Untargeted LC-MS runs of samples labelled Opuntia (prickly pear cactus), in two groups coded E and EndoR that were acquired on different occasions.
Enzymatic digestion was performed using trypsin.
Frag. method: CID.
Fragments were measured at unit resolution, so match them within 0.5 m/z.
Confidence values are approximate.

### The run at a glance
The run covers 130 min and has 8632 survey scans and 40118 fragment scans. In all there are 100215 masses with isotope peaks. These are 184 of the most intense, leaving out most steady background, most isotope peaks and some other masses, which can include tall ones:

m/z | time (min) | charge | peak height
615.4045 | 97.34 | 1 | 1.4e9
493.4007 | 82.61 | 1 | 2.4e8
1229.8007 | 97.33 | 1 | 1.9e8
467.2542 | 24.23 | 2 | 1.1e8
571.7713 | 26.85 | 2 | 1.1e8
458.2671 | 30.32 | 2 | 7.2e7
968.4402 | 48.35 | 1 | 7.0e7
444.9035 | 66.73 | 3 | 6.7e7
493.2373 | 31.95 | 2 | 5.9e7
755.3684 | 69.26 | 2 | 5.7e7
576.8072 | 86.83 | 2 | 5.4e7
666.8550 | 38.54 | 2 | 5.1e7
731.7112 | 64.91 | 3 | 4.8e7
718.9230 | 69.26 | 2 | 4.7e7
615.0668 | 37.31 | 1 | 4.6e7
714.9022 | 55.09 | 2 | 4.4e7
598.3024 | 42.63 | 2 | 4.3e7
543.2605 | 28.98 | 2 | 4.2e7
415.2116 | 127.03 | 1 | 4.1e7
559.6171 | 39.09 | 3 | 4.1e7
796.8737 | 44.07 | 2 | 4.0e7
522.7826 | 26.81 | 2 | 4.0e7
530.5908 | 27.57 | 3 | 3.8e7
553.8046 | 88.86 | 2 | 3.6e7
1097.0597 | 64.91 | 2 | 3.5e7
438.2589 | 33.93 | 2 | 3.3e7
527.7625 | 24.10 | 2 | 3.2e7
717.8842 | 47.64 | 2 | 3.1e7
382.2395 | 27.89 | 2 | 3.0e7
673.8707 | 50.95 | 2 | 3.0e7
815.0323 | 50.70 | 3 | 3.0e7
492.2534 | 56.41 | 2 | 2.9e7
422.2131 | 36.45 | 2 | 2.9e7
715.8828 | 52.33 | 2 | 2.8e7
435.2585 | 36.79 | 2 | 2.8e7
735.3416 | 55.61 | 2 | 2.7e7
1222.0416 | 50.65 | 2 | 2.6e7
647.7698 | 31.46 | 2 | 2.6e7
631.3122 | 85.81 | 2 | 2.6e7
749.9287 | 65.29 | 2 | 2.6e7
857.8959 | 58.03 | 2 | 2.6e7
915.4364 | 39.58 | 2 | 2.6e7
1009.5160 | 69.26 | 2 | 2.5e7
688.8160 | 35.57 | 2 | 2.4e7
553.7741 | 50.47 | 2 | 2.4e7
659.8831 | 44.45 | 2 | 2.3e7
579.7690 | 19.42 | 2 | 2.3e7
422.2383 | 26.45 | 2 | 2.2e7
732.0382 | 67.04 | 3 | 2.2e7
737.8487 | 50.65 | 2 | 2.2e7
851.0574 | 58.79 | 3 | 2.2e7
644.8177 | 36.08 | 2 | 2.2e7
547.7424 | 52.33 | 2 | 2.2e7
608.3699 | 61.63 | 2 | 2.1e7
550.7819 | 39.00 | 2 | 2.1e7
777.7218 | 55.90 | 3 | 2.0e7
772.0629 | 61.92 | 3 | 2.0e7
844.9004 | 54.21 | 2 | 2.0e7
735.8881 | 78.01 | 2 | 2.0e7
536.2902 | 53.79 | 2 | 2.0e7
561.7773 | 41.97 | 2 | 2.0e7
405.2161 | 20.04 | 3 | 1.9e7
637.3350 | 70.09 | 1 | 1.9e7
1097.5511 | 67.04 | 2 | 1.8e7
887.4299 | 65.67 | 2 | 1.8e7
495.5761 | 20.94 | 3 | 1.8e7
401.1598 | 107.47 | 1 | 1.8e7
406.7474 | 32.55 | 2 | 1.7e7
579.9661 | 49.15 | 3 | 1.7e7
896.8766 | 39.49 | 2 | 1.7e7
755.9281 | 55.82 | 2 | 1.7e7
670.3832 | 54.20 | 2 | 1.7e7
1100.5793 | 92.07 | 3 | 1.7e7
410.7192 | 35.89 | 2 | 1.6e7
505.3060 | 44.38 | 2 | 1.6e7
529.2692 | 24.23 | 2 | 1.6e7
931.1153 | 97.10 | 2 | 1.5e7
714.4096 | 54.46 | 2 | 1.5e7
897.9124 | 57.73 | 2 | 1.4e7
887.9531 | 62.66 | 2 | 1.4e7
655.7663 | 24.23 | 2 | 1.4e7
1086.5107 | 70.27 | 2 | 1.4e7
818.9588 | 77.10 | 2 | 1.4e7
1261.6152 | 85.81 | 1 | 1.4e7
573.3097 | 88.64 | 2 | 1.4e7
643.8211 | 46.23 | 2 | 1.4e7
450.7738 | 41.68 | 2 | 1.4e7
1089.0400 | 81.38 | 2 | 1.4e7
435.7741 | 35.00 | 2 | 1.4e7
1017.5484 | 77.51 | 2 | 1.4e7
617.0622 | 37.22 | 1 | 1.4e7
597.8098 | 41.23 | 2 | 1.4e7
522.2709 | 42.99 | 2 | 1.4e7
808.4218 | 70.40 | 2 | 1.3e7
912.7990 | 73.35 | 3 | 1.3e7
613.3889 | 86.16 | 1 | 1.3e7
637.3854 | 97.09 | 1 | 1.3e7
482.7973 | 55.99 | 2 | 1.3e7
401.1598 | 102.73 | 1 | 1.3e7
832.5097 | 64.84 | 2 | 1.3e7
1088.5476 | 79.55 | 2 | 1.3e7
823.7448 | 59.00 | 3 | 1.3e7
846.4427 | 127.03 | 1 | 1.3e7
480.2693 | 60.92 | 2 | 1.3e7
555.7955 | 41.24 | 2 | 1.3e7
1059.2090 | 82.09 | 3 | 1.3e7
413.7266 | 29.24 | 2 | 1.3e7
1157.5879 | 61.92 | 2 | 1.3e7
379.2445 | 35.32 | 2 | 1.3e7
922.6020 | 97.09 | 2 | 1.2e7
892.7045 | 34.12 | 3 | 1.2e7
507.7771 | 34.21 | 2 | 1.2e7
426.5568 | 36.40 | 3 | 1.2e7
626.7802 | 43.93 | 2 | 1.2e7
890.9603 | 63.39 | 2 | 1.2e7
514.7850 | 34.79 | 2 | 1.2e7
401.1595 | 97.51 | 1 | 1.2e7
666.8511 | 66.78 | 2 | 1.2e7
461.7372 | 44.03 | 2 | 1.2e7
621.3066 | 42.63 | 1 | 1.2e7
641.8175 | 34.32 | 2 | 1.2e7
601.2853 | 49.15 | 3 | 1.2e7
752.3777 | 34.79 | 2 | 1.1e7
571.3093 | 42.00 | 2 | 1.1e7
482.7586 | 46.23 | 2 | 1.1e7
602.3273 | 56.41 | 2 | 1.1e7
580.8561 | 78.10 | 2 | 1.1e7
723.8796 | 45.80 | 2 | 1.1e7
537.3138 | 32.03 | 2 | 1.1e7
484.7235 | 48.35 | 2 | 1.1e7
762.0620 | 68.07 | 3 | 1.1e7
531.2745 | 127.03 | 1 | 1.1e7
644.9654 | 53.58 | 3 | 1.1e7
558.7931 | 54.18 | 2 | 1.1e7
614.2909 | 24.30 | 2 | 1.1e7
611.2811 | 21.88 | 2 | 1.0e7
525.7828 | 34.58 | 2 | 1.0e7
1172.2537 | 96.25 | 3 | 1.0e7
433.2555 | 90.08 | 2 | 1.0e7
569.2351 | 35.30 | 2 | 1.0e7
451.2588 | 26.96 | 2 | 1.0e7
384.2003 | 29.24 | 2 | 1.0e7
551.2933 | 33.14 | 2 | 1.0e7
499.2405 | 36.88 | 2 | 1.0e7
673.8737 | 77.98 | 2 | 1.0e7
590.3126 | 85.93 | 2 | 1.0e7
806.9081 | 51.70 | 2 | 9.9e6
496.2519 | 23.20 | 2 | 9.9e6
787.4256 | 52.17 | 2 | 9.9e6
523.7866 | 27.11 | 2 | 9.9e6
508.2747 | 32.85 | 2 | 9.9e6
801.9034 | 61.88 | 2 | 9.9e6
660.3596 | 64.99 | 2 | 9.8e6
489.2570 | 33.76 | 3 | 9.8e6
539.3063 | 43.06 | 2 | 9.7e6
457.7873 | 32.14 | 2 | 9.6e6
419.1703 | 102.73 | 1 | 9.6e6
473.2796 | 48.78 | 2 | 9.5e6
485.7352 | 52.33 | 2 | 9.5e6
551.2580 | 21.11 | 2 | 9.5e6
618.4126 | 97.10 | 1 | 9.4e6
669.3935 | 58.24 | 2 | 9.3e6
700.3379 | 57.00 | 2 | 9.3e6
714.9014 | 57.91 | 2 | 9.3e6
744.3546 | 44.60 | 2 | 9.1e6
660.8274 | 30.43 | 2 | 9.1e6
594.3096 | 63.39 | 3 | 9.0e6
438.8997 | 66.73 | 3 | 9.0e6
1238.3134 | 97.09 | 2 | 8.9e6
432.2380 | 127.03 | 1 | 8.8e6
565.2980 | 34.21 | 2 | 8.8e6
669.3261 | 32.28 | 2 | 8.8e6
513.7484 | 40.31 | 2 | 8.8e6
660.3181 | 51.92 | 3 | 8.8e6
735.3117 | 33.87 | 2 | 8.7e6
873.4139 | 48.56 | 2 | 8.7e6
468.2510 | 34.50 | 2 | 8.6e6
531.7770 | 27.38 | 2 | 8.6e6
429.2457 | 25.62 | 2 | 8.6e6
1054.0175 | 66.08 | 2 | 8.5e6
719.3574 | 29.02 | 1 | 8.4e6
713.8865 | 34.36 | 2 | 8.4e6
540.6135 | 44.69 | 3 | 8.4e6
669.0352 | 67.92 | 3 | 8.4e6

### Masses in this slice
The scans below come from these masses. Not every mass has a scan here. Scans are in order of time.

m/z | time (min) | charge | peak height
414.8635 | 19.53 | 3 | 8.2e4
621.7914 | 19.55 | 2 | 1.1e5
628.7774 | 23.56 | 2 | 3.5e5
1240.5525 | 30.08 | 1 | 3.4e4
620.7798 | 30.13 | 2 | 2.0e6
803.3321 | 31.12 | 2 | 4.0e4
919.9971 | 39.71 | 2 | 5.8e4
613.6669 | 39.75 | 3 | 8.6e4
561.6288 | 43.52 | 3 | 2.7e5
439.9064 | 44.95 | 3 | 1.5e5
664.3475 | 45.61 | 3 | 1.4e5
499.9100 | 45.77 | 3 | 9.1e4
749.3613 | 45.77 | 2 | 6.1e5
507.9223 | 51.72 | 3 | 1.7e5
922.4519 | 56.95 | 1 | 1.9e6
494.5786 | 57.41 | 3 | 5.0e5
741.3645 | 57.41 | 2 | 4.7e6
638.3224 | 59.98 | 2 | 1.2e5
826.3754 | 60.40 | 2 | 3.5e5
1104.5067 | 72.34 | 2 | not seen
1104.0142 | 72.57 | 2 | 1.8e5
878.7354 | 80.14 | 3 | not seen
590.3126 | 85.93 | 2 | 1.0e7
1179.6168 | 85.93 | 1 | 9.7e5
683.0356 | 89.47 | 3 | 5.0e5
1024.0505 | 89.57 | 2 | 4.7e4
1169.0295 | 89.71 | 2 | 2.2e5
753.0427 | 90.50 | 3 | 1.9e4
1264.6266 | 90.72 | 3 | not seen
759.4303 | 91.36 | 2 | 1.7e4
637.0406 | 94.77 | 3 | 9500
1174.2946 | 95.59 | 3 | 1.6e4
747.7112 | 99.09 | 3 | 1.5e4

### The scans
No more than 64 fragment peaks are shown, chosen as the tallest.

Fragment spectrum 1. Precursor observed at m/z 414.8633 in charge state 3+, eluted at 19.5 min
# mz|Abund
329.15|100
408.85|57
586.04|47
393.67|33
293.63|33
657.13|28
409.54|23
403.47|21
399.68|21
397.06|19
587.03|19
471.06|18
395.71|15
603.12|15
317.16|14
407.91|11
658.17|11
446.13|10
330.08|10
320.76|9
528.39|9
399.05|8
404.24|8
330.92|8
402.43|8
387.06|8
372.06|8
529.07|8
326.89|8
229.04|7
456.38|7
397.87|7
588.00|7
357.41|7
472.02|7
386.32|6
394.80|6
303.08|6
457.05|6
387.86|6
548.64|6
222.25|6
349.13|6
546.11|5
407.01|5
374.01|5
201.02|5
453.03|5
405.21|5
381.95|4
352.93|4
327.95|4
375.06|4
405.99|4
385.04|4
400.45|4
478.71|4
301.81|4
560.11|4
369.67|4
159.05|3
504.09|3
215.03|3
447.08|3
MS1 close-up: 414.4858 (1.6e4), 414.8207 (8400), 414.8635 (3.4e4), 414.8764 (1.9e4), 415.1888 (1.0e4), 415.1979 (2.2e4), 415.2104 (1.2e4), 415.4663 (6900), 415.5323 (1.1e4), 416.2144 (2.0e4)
Assignments:
- b(5)(2+), 293.63
- y(6)(2+), 329.15
- b(3), 372.06
- b(7)(2+), 399.05
- precursor-18(3+), 408.85
- y(4), 446.13
- y(4) 13C, 447.08
- b(4), 471.06
- b(4) 13C, 472.02
- y(5), 560.11
- b(5), 586.04
- b(5) 13C, 587.03
- y(6), 657.13
- y(6) 13C, 658.17
ID: HAYVDPNDPSK
How sure: 98%

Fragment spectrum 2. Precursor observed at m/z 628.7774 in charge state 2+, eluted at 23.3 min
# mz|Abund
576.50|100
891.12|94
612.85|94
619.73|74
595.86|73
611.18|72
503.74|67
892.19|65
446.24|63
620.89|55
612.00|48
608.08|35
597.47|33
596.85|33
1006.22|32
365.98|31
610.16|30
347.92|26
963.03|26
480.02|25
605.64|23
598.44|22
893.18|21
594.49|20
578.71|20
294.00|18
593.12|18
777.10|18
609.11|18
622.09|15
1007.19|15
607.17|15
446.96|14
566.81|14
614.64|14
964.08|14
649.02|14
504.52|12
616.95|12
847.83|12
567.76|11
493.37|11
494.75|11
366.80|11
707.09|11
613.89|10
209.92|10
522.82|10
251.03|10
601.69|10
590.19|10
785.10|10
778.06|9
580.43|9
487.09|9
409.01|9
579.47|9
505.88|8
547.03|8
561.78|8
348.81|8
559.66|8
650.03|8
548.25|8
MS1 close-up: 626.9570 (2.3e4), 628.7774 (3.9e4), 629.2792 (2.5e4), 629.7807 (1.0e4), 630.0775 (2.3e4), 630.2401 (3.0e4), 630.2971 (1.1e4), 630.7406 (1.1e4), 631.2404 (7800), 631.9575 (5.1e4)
Assignments:
- b(2), 251.03
- y(2), 294.00
- b(3)-18, 347.92
- b(3), 365.98
- b(3) 13C, 366.80
- y(3), 409.01
- y(8)(2+), 446.24
- y(4), 480.02
- y(9)(2+), 503.74
- y(10)(2+), 547.03
- y(5), 608.08
- y(5) 13C, 609.11
- precursor-18(2+), 619.73
- b(6), 649.02
- y(6), 707.09
- b(7), 777.10
- b(7) 13C, 778.06
- y(8), 891.12
- y(8) 13C, 892.19
- y(9), 1006.22
- y(9) 13C, 1007.19
ID: YSDPSVQADM[+15.9949]K
How sure: 99%

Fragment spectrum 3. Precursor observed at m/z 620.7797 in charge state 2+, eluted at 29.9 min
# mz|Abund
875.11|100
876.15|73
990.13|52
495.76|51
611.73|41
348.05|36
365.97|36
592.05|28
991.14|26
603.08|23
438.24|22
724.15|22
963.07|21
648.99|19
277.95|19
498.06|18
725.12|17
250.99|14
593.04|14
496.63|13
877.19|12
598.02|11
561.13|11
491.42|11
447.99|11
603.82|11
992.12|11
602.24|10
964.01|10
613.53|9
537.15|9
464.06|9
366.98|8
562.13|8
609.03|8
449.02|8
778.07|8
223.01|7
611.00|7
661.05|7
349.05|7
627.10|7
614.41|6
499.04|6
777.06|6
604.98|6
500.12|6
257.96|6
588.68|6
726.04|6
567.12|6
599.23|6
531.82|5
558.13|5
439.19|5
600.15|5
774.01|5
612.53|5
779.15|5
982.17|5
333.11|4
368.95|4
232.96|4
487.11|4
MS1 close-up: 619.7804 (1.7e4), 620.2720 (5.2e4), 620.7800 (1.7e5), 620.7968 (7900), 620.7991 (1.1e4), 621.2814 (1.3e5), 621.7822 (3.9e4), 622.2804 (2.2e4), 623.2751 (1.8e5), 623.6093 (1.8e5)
Against scan 2, this peptide measures about 16.00 Da lighter. Shared peaks include that scan's b(2), b(3), b(6) and b(7). Shifted by that mass, divided by the ion's charge: that scan's y(2) to 277.95, y(4) to 464.06, y(5) to 592.05, y(8) to 875.11, y(8)(2+) to 438.24.
Assignments:
- a(2), 223.01
- b(2)-18, 232.96
- b(2), 250.99
- y(2), 277.95
- b(3)-18, 348.05
- b(3), 365.97
- b(3) 13C, 366.98
- y(8)(2+), 438.24
- y(4), 464.06
- y(9)(2+), 495.76
- y(5), 592.05
- y(5) 13C, 593.04
- precursor-18(2+), 611.73
- b(6), 648.99
- b(7), 777.06
- y(7), 778.07
- y(7) 13C, 779.15
- y(8), 875.11
- y(8) 13C, 876.15
- b(9), 963.07
- b(9) 13C, 964.01
- y(9), 990.13
- y(9) 13C, 991.14
ID: YSDPSVQADMK
How sure: 99%

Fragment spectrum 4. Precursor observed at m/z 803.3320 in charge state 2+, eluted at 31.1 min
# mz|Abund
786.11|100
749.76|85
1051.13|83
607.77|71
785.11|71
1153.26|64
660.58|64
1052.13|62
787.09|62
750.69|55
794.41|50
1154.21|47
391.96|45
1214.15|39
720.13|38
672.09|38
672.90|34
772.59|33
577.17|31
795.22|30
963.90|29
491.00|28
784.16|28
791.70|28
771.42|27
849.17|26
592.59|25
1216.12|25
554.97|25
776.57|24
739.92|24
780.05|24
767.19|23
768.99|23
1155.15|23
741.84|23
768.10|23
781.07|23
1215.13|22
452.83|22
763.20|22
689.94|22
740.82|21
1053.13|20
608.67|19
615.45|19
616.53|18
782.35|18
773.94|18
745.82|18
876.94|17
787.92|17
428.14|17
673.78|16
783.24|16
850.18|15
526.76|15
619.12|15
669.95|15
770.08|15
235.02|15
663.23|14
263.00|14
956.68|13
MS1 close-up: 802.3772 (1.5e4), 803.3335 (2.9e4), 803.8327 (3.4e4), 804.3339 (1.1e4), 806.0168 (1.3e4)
Assignments:
- a(2), 235.02
- b(2), 263.00
- b(3), 391.96
- y(4), 491.00
- b(4), 554.97
- y(10)(2+), 607.77
- y(5), 619.12
- b(5), 669.95
- y(11)(2+), 672.09
- y(6), 720.13
- y(12)(2+), 745.82
- precursor-18(2+), 794.41
- y(7), 849.17
- y(7) 13C, 850.18
- y(9), 1051.13
- y(9) 13C, 1052.13
- y(10), 1214.15
- y(10) 13C, 1215.13
ID: DFEYN[+0.9840]SETQESQK
How sure: 98%

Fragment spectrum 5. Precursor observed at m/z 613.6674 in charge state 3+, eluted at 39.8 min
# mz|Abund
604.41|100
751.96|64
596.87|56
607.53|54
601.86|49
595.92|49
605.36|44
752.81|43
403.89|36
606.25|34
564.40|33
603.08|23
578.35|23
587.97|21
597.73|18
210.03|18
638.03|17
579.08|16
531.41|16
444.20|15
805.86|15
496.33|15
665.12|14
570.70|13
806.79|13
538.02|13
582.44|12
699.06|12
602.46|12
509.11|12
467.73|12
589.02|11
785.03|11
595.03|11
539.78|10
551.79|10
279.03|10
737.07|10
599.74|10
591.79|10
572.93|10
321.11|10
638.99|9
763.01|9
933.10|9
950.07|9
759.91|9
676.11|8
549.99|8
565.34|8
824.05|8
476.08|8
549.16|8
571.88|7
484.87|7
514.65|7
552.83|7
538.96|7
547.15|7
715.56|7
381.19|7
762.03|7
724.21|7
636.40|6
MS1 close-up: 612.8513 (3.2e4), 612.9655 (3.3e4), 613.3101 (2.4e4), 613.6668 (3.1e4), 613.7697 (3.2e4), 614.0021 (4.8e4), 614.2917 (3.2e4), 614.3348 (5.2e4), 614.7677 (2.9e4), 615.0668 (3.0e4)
Assignments:
- y(3), 321.11
- y(10)(2+), 467.73
- y(11)(2+), 496.33
- y(12)(2+), 539.78
- y(6), 564.40
- y(6) 13C, 565.34
- b(13)(2+), 587.97
- b(16)-18(2+), 715.56
- b(17)(2+), 759.91
ID: IPPPSAVVSGPTATTAASSK
How sure: 90%

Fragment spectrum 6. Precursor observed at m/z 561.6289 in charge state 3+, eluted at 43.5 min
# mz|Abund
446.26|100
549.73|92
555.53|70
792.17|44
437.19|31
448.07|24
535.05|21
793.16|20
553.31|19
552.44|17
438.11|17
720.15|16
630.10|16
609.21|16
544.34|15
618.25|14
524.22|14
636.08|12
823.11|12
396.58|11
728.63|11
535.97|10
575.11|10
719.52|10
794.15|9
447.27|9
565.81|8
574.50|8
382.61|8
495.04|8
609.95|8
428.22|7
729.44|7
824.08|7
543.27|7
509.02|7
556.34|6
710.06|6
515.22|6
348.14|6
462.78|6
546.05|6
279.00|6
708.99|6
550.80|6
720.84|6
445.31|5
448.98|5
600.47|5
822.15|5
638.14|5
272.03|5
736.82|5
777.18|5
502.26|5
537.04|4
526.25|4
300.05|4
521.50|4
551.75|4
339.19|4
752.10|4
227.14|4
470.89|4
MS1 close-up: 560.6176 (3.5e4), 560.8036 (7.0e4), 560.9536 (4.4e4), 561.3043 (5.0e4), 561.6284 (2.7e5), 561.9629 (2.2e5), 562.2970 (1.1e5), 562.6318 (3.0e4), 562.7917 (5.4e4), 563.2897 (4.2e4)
Assignments:
- b(2), 227.14
- b(7)(2+), 396.58
- y(9)-18(2+), 437.19
- y(9)(2+), 446.26
- y(4), 448.07
- y(4) 13C, 448.98
- b(10)(2+), 524.22
- y(5), 535.05
- precursor-18(3+), 555.53
- b(11)-18(2+), 565.81
- b(11)(2+), 575.11
- b(12)-18(2+), 609.21
- b(12)(2+), 618.25
- y(6), 636.08
- y(14)(2+), 728.63
- b(7), 792.17
- b(7) 13C, 793.16
ID: LLDSHLLPSATSGESR
How sure: 99%

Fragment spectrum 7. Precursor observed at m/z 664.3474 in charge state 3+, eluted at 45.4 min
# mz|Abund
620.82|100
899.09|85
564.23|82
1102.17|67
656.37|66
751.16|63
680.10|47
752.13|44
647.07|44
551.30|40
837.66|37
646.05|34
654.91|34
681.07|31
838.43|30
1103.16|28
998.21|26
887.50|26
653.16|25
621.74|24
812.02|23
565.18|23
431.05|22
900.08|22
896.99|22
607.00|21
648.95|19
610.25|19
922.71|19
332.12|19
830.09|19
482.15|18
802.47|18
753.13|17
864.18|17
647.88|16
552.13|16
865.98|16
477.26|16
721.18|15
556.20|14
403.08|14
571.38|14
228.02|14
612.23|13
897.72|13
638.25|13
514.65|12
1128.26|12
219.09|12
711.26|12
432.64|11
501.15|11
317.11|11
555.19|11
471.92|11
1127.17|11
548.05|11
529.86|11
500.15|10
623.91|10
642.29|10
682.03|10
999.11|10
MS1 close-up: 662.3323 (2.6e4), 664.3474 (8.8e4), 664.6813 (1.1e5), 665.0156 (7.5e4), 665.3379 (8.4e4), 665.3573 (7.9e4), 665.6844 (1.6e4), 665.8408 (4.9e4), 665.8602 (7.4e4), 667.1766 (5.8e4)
Assignments:
- y(3), 317.11
- b(10)(2+), 500.15
- y(5), 551.30
- y(5) 13C, 552.13
- b(12)-18(2+), 555.19
- b(12)(2+), 564.23
- b(13)(2+), 620.82
- b(14)(2+), 656.37
- y(6), 680.10
- b(15)(2+), 721.18
- y(7), 751.16
- b(16)(2+), 802.47
- b(17)(2+), 837.66
- y(8), 864.18
- b(18)(2+), 887.50
- y(18)(2+), 896.99
- b(19)(2+), 922.71
ID: VVSM[+15.9949]LSHATGGALAEYAVAK
How sure: 99%

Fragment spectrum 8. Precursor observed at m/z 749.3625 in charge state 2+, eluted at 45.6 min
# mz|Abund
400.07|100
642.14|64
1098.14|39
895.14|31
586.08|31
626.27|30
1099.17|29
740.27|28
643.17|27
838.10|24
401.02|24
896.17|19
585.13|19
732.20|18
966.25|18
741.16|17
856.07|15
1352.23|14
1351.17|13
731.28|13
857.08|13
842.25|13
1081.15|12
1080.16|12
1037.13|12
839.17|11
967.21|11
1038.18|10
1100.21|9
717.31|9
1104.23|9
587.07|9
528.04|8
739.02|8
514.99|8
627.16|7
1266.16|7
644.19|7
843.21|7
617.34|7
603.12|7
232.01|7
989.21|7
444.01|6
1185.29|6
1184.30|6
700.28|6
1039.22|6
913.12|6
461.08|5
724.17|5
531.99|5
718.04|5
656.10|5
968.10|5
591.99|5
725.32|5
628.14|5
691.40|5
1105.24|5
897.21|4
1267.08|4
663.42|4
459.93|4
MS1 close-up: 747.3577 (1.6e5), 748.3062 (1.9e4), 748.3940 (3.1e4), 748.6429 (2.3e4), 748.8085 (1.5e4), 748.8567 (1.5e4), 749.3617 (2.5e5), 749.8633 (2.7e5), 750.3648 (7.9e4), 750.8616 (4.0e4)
Assignments:
- y(2), 232.01
- y(4), 400.07
- y(4) 13C, 401.02
- y(5), 528.04
- y(6), 585.13
- y(12)(2+), 626.27
- y(7), 642.14
- y(7) 13C, 643.17
- b(5), 656.10
- y(8)-17, 724.17
- b(6)-18, 739.02
- precursor-18(2+), 740.27
- y(9), 842.25
- y(9) 13C, 843.21
- b(7), 856.07
- b(8)-18, 895.14
- b(8)-18 13C, 896.17
- b(8), 913.12
- y(10), 989.21
- b(10), 1098.14
- b(10) 13C, 1099.17
- y(11), 1104.23
- y(11) 13C, 1105.24
ID: VFFDM[+15.9949]TVGGQPAGR
How sure: 99%

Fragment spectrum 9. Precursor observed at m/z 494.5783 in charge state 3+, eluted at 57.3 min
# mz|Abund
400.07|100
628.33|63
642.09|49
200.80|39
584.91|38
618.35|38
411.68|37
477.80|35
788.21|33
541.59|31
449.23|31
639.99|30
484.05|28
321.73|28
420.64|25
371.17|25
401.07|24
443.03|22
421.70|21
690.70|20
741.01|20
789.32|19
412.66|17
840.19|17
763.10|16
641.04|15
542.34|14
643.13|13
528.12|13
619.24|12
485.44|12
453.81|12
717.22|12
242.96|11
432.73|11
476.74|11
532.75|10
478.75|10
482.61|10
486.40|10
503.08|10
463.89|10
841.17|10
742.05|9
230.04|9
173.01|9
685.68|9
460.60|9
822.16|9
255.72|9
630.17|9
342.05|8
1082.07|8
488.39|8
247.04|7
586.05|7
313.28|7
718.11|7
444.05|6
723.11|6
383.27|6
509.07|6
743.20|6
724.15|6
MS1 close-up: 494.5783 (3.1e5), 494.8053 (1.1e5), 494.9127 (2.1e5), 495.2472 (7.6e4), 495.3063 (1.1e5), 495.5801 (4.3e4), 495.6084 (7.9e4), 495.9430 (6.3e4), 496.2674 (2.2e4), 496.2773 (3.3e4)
Relative to scan 8, this peptide measures about 16.00 Da lighter. Recurring here: that scan's y(4), y(5), y(6) and y(7). Moved by the same mass, divided by the ion's charge: scan 8's b(5) to 639.99, b(7) to 840.19, b(10) to 1082.07, y(12)(2+) to 618.35.
Assignments:
- b(2), 247.04
- y(7)(2+), 321.73
- y(8)(2+), 371.17
- y(4), 400.07
- y(4) 13C, 401.07
- b(7)-18(2+), 411.68
- b(7)(2+), 420.64
- b(8)(2+), 449.23
- b(9)(2+), 477.80
- precursor-18(3+), 488.39
- b(4), 509.07
- y(5), 528.12
- b(10)-18(2+), 532.75
- b(10)(2+), 541.59
- y(6), 584.91
- y(6) 13C, 586.05
- y(12)(2+), 618.35
- b(5), 639.99
- b(5) 13C, 641.04
- y(7), 642.09
- y(7) 13C, 643.13
- b(6)-18, 723.11
- b(6) or y(8), 741.01
- b(7)-18, 822.16
- b(7), 840.19
- b(7) 13C, 841.17
- b(10), 1082.07
ID: VFFDMTVGGQPAGR
How sure: 99%

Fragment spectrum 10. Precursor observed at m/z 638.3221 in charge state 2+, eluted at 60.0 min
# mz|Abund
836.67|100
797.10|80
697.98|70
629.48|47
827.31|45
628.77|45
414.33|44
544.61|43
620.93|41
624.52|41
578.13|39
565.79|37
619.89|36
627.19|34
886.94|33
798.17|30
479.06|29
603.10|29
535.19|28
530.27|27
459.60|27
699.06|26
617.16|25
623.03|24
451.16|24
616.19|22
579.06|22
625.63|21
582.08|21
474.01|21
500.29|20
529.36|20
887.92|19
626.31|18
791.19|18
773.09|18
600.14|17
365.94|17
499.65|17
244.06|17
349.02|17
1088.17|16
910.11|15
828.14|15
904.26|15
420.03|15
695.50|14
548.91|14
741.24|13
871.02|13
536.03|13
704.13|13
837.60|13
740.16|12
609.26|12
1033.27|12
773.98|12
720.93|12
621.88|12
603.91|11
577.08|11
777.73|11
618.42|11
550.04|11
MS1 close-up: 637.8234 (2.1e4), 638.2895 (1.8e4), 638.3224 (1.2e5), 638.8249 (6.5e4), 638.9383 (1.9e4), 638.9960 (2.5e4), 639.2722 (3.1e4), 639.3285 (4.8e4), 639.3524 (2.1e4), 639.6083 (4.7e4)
Assignments:
- y(2)-18, 244.06
- y(3), 349.02
- b(3), 365.94
- y(4), 420.03
- a(4), 451.16
- b(4), 479.06
- y(9)(2+), 529.36
- y(5), 535.19
- y(5) 13C, 536.03
- b(5), 578.13
- precursor-18(2+), 629.48
- y(6), 697.98
- y(6) 13C, 699.06
- b(6), 741.24
- y(7), 797.10
- y(7) 13C, 798.17
- y(8), 910.11
ID: FAFIVYDASSR
How sure: 99%

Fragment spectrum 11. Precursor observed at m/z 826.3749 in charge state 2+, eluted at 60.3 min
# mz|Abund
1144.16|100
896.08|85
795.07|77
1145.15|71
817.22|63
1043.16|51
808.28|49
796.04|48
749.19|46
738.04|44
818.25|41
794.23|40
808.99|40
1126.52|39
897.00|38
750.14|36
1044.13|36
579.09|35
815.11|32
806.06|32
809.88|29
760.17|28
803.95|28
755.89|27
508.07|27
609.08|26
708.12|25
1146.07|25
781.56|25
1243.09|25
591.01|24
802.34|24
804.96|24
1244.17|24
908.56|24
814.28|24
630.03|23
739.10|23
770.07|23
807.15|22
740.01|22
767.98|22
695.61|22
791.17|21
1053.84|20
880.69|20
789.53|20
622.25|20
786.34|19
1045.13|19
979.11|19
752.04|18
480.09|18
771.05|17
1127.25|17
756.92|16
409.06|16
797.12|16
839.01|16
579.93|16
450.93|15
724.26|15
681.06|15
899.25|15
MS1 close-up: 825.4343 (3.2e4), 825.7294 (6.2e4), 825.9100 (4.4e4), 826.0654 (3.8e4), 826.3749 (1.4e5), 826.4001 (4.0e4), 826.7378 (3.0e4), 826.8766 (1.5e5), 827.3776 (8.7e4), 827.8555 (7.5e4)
Assignments:
- b(4), 409.06
- y(3), 450.93
- a(5), 480.09
- b(5), 508.07
- y(4), 579.09
- y(4) 13C, 579.93
- b(6)-18, 591.01
- b(6), 609.08
- y(10)(2+), 622.25
- y(11)(2+), 695.61
- y(5), 708.12
- y(12)(2+), 724.26
- y(6), 795.07
- y(6) 13C, 796.04
- precursor-18(2+), 817.22
- y(7), 896.08
- y(7) 13C, 897.00
- y(8), 1043.16
- y(8) 13C, 1044.13
- y(9)-17, 1127.25
- y(9), 1144.16
- y(9) 13C, 1145.15
ID: GFGFVTFTSEQEM[+15.9949]R
How sure: 99%

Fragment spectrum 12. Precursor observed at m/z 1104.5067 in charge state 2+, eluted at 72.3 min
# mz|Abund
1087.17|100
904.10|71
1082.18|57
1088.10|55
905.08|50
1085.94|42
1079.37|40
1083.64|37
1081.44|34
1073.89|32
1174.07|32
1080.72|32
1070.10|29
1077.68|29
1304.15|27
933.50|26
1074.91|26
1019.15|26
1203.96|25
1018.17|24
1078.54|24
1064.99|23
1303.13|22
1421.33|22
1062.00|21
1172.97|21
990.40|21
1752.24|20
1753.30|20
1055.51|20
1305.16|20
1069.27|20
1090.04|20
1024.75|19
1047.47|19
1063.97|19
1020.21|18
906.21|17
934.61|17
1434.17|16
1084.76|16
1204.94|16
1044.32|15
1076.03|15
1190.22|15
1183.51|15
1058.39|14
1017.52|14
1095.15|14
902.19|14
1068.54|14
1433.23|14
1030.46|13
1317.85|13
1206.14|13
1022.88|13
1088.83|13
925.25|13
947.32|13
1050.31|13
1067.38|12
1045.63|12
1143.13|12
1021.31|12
Assignments:
- y(8), 904.10
- y(8) 13C, 905.08
- y(9), 1018.17
- precursor-18(2+), 1095.15
- b(11), 1190.22
- y(12), 1433.23
ID: SAALIGDFNN[+0.9840]WNPDADVMTR
How sure: 15%
Alternatives: SAALIGDFN[+0.9840]NWNPDADVMTR, 10%
The doubt is over which residue is modified.

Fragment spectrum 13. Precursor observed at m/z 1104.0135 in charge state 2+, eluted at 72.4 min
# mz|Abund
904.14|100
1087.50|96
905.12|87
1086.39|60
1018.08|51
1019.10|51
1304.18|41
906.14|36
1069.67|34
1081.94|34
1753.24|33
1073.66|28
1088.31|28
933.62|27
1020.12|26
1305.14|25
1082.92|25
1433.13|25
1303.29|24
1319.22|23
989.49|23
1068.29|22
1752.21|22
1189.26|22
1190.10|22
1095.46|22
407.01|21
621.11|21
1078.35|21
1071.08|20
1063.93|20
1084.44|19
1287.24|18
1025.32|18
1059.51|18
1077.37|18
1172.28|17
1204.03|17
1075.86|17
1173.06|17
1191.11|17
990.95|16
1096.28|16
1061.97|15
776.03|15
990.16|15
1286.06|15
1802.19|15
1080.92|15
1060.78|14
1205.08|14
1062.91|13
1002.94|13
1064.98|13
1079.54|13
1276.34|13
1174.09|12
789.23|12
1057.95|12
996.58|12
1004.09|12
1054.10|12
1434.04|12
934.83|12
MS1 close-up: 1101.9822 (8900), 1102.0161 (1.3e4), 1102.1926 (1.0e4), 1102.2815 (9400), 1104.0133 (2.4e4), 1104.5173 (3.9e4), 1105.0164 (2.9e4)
Assignments:
- y(3), 407.01
- y(5), 621.11
- y(8), 904.14
- y(17)(2+), 989.49
- y(9), 1018.08
- b(11)-17, 1172.28
- b(11), 1189.26
- b(12), 1303.29
ID: SAALIGDFNNWNPDADVMTR
How sure: 90%

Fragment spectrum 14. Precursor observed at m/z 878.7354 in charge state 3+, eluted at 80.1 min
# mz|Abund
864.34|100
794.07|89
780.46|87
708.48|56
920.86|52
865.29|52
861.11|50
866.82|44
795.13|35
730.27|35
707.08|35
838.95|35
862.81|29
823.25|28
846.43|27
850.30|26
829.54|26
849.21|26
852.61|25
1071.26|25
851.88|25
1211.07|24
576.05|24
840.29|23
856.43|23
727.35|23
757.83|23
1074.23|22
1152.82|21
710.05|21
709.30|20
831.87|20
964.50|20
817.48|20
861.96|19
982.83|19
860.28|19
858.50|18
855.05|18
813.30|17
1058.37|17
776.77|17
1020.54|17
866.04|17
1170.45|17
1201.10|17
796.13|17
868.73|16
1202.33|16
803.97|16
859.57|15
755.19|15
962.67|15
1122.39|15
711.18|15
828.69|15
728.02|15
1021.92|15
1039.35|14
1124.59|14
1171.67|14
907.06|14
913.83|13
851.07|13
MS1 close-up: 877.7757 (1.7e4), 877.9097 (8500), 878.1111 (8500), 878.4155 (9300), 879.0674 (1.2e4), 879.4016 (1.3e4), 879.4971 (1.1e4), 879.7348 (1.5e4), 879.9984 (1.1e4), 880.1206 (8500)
Assignments:
- y(5), 576.05
- y(6), 707.08
- b(6), 710.05
- y(14)(2+), 776.77
- y(7), 794.07
- y(7) 13C, 795.13
- b(15)(2+), 828.69
- y(16)(2+), 862.81
- b(16)(2+), 864.34
- b(17)(2+), 920.86
- y(18)(2+), 962.67
- b(18)(2+), 964.50
- y(22)(2+), 1211.07
ID: VNPWNVEATAEAMNEAISMNDAEK
How sure: 90%

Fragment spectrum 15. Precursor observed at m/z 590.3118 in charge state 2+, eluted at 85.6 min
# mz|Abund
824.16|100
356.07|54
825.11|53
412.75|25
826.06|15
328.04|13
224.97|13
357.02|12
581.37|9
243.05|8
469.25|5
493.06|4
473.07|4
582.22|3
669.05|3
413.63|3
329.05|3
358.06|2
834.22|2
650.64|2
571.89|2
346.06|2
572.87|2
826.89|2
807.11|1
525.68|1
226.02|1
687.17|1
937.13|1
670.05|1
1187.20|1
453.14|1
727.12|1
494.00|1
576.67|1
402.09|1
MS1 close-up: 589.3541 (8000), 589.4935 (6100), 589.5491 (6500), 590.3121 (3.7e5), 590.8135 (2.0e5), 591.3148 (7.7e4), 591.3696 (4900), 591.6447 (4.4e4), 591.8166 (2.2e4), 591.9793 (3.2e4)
Assignments:
- b(2)-18, 224.97
- b(2), 243.05
- a(3) or y(3)-18, 328.04
- y(3), 346.06
- b(3), 356.07
- b(3) 13C, 357.02
- y(7)(2+), 412.75
- y(8)(2+), 469.25
- y(4), 493.06
- y(4) 13C, 494.00
- precursor-18(2+), 581.37
- b(6)-18, 669.05
- b(6)-18 13C, 670.05
- y(7), 824.16
- y(7) 13C, 825.11
ID: [+42.0106]-SLIPSFFGNR
How sure: 99%

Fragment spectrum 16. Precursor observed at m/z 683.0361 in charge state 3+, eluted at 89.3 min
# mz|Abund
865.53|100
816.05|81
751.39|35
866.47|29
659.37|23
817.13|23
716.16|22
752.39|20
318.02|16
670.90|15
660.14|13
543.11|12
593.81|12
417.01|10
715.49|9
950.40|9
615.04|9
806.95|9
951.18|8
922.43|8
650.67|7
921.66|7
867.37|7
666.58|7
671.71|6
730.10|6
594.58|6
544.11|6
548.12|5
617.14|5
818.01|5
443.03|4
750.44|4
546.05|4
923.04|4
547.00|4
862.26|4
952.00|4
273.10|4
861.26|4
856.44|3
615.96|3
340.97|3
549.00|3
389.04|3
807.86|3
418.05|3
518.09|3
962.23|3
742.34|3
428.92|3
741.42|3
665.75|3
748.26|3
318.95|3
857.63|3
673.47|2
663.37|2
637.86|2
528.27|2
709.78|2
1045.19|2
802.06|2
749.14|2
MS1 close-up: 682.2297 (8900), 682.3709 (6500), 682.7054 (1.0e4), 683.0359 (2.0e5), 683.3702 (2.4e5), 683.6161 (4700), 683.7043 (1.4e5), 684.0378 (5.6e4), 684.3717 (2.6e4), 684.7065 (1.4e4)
Assignments:
- b(3), 318.02
- b(4), 417.01
- b(4) 13C, 418.05
- b(5)-18, 528.27
- y(10)(2+), 543.11
- y(11)(2+), 593.81
- y(17)(3+), 615.04
- y(12)(2+), 659.37
- y(13)(2+), 716.16
- b(14)(2+), 750.44
- y(14)(2+), 751.39
- y(15)-18(2+), 806.95
- y(15)(2+), 816.05
- y(16)(2+), 865.53
- y(18)(2+), 950.40
ID: FGIVEALMTTVHSITATQK
How sure: 99%

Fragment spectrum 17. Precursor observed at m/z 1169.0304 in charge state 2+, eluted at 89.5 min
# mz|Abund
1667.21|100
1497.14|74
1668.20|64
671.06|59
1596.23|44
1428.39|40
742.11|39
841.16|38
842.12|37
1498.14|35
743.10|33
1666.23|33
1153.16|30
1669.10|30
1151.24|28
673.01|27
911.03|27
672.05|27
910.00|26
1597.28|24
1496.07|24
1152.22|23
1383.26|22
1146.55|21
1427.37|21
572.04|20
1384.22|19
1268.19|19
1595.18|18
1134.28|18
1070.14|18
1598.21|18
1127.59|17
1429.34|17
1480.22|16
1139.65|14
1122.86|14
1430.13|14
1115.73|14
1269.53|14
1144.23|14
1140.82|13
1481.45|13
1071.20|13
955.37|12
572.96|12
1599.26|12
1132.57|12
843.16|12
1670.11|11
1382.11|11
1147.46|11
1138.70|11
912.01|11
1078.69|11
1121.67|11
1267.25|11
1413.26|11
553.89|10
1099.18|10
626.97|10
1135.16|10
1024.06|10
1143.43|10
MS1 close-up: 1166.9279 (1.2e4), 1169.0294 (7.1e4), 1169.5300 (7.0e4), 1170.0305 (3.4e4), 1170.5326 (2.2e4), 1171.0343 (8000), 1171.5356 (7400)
Assignments: none
ID: unassigned

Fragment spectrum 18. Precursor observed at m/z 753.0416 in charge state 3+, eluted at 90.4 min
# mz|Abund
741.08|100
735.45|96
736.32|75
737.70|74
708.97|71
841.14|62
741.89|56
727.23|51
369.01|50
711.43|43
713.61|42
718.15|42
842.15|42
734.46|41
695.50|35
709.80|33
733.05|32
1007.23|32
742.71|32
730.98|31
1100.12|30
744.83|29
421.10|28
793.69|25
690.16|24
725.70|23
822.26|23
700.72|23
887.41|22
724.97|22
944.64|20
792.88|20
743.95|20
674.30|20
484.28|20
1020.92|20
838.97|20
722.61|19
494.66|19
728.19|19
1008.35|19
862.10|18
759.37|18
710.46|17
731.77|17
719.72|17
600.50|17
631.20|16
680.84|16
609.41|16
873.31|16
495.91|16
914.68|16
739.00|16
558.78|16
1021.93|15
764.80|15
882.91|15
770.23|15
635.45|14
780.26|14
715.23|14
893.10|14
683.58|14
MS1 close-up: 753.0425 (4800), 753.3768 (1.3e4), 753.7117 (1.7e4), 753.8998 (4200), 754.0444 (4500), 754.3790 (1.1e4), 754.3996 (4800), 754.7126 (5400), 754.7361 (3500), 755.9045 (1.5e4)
Assignments:
- y(3), 369.01
- y(4), 484.28
- y(5), 631.20
- b(12)(2+), 635.45
- b(13)(2+), 708.97
- b(7), 711.43
- b(8)-17, 822.26
- y(7), 841.14
- y(7) 13C, 842.15
- b(16)(2+), 887.41
- y(18)(2+), 1020.92
ID: ESPGGPWQFIGLM[+15.9949]PLFDPPR
How sure: 90%

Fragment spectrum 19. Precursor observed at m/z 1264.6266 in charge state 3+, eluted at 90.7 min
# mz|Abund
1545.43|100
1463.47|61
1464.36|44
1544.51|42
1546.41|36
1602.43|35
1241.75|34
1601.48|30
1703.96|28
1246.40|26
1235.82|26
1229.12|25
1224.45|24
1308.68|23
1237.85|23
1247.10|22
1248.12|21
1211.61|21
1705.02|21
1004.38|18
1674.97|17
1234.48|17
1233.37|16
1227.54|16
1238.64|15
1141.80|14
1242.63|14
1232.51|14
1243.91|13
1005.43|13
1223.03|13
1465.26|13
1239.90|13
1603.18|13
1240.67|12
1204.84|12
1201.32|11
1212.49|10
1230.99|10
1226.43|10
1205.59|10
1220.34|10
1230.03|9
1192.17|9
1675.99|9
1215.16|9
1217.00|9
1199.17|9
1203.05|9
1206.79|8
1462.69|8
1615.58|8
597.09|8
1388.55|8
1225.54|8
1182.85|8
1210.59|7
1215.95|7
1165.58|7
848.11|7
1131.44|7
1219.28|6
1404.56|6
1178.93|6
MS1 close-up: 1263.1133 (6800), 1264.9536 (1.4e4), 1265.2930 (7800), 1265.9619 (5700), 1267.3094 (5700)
Assignments:
- y(17)(2+), 1004.38
- y(32)(3+), 1178.93
- b(24)(2+), 1203.05
- b(13), 1232.51
- y(23)(2+), 1308.68
- y(26)(2+), 1463.47
- b(29)(2+), 1544.51
- y(28)(2+), 1601.48
- y(29)(2+), 1674.97
ID: ASVGAGFIYPLVGTMSTMPGLPTRPC[+57.0215]FYDIDLDTK via the M+1 peak
How sure: 60%

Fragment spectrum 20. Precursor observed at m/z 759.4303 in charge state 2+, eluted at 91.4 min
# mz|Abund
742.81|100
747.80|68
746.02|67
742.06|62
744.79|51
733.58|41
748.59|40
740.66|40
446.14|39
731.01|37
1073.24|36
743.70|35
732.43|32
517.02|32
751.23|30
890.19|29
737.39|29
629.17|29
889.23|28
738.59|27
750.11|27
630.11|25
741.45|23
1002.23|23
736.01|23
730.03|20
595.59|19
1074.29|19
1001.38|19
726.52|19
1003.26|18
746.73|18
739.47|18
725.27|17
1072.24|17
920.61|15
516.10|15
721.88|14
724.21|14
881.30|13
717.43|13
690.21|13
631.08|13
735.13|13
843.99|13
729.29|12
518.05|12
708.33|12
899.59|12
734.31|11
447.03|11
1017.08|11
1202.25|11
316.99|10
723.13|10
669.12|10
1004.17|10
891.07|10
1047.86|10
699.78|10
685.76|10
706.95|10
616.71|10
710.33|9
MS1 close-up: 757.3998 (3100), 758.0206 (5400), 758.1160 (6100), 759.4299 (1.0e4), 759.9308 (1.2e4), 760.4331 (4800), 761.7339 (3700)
Assignments:
- y(3), 316.99
- y(4), 446.14
- y(4) 13C, 447.03
- b(5), 516.10
- y(5), 517.02
- y(5) 13C, 518.05
- b(6), 629.17
- y(6), 630.11
- y(6) 13C, 631.08
- y(13)(2+), 685.76
- a(7), 729.29
- precursor-18(2+), 750.11
- precursor-17(2+), 751.23
- y(8), 889.23
- b(9), 1001.38
- y(9), 1002.23
- y(9) 13C, 1003.26
- y(10), 1073.24
- y(10) 13C, 1074.29
ID: FLLAAIQMIAEAAR
How sure: 98%

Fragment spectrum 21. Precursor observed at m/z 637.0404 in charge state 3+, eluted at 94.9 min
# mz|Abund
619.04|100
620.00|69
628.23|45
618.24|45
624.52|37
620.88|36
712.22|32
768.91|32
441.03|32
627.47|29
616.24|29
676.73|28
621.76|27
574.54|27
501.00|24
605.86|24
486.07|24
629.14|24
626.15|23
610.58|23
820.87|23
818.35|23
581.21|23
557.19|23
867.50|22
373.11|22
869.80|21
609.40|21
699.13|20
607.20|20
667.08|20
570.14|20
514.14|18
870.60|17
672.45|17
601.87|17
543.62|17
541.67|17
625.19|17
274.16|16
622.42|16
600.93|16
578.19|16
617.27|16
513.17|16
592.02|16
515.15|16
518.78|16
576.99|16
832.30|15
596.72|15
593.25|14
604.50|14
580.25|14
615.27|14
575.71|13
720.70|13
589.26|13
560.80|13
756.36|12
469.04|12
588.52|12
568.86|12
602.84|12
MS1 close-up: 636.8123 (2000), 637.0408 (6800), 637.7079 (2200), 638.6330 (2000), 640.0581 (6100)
Assignments:
- y(2), 274.16
- y(3), 373.11
- y(4), 486.07
- b(13)(2+), 518.78
- y(5), 557.19
- b(14)(2+), 570.14
- b(15)(2+), 605.86
- y(6), 628.23
- y(6) 13C, 629.14
- b(17)(2+), 676.73
- y(7), 699.13
- b(18)(2+), 712.22
- y(16)(2+), 720.70
- y(17)(2+), 756.36
- b(19)(2+), 768.91
- b(20)(2+), 818.35
- y(20)(2+), 869.80
ID: AVVGAAVVGAAAVCAAAALVVR
How sure: 99%

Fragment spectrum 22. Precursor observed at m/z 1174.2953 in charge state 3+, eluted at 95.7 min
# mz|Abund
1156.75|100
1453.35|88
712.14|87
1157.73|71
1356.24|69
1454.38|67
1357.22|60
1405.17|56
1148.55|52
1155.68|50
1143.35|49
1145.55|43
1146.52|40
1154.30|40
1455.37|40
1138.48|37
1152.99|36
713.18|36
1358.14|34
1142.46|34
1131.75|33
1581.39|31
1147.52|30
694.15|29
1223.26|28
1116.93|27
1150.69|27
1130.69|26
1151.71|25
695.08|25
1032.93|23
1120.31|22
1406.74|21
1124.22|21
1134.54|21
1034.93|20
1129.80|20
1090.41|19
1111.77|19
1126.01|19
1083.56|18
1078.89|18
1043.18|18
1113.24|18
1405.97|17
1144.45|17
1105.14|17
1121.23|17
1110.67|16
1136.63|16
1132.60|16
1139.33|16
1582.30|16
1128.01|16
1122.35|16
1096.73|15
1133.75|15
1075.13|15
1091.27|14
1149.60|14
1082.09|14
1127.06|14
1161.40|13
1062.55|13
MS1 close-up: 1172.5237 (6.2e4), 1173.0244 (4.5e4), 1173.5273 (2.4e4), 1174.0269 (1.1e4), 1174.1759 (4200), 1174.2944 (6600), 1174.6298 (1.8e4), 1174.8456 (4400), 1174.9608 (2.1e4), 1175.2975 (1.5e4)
Assignments:
- b(6)-18, 694.15
- b(6), 712.14
- b(6) 13C, 713.18
- y(13), 1453.35
- y(13) 13C, 1454.38
- y(14), 1581.39
- y(14) 13C, 1582.30
ID: QLQQTLPPSTLASTWSSLQPQQQLALQSILSQ
How sure: 60%

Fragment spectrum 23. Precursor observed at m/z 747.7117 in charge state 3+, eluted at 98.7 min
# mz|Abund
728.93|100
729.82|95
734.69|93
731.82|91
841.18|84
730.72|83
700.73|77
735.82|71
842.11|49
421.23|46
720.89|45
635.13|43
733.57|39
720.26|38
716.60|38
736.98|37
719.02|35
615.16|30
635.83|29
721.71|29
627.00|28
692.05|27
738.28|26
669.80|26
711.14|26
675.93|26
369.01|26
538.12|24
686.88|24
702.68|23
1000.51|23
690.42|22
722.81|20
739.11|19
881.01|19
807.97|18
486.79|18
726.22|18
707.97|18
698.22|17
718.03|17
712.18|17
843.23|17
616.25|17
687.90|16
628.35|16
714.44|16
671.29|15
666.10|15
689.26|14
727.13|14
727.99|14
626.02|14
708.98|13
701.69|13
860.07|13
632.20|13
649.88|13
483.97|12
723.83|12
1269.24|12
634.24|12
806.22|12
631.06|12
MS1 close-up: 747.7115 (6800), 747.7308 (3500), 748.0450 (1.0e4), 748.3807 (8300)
Compared with scan 18, this peptide measures about 15.99 Da lighter. Recurring here: scan 18's b(7), b(12)(2+) and y(7). Shifted by that mass, divided by the ion's charge: scan 18's b(13)(2+) to 700.73.
Assignments:
- y(7)(2+), 421.23
- y(8)(2+), 486.79
- y(11)(2+), 628.35
- b(12)(2+), 635.13
- b(13)-18(2+), 692.05
- b(13)(2+), 700.73
- b(7), 711.14
- b(15)(2+), 806.22
- y(7), 841.18
- y(7) 13C, 842.11
ID: ESPGGPWQFIGLMPLFDPPR
How sure: 90%

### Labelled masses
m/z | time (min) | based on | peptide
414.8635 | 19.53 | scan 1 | HAYVDPNDPSK
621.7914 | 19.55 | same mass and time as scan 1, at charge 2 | HAYVDPNDPSK
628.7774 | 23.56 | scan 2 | YSDPSVQADM[+15.9949]K
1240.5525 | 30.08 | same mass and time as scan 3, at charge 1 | YSDPSVQADMK
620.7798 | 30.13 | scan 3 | YSDPSVQADMK
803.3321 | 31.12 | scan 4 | DFEYN[+0.9840]SETQESQK
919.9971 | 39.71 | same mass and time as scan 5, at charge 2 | IPPPSAVVSGPTATTAASSK
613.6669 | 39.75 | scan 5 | IPPPSAVVSGPTATTAASSK
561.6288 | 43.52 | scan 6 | LLDSHLLPSATSGESR
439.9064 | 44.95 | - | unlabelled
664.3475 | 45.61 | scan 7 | VVSM[+15.9949]LSHATGGALAEYAVAK
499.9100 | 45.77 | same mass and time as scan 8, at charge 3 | VFFDM[+15.9949]TVGGQPAGR
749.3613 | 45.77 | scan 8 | VFFDM[+15.9949]TVGGQPAGR
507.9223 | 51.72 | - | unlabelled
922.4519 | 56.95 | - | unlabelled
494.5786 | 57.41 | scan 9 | VFFDMTVGGQPAGR
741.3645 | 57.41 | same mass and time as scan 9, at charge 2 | VFFDMTVGGQPAGR
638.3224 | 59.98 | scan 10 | FAFIVYDASSR
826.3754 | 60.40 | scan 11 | GFGFVTFTSEQEM[+15.9949]R
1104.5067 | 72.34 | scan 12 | SAALIGDFNN[+0.9840]WNPDADVMTR (only a guess)
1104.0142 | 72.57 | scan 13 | SAALIGDFNNWNPDADVMTR
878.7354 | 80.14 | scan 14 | VNPWNVEATAEAMNEAISMNDAEK
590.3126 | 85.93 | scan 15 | [+42.0106]-SLIPSFFGNR
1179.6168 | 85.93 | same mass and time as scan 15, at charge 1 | [+42.0106]-SLIPSFFGNR
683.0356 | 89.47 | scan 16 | FGIVEALMTTVHSITATQK
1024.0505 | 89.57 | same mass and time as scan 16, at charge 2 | FGIVEALMTTVHSITATQK
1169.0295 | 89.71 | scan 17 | unlabelled
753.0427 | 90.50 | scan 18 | ESPGGPWQFIGLM[+15.9949]PLFDPPR
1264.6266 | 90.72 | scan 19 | ASVGAGFIYPLVGTMSTMPGLPTRPC[+57.0215]FYDIDLDTK via the M+1 peak (uncertain)
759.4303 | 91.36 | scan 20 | FLLAAIQMIAEAAR
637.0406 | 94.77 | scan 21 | AVVGAAVVGAAAVCAAAALVVR
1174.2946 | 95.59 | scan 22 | QLQQTLPPSTLASTWSSLQPQQQLALQSILSQ (uncertain)
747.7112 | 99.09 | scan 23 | ESPGGPWQFIGLMPLFDPPR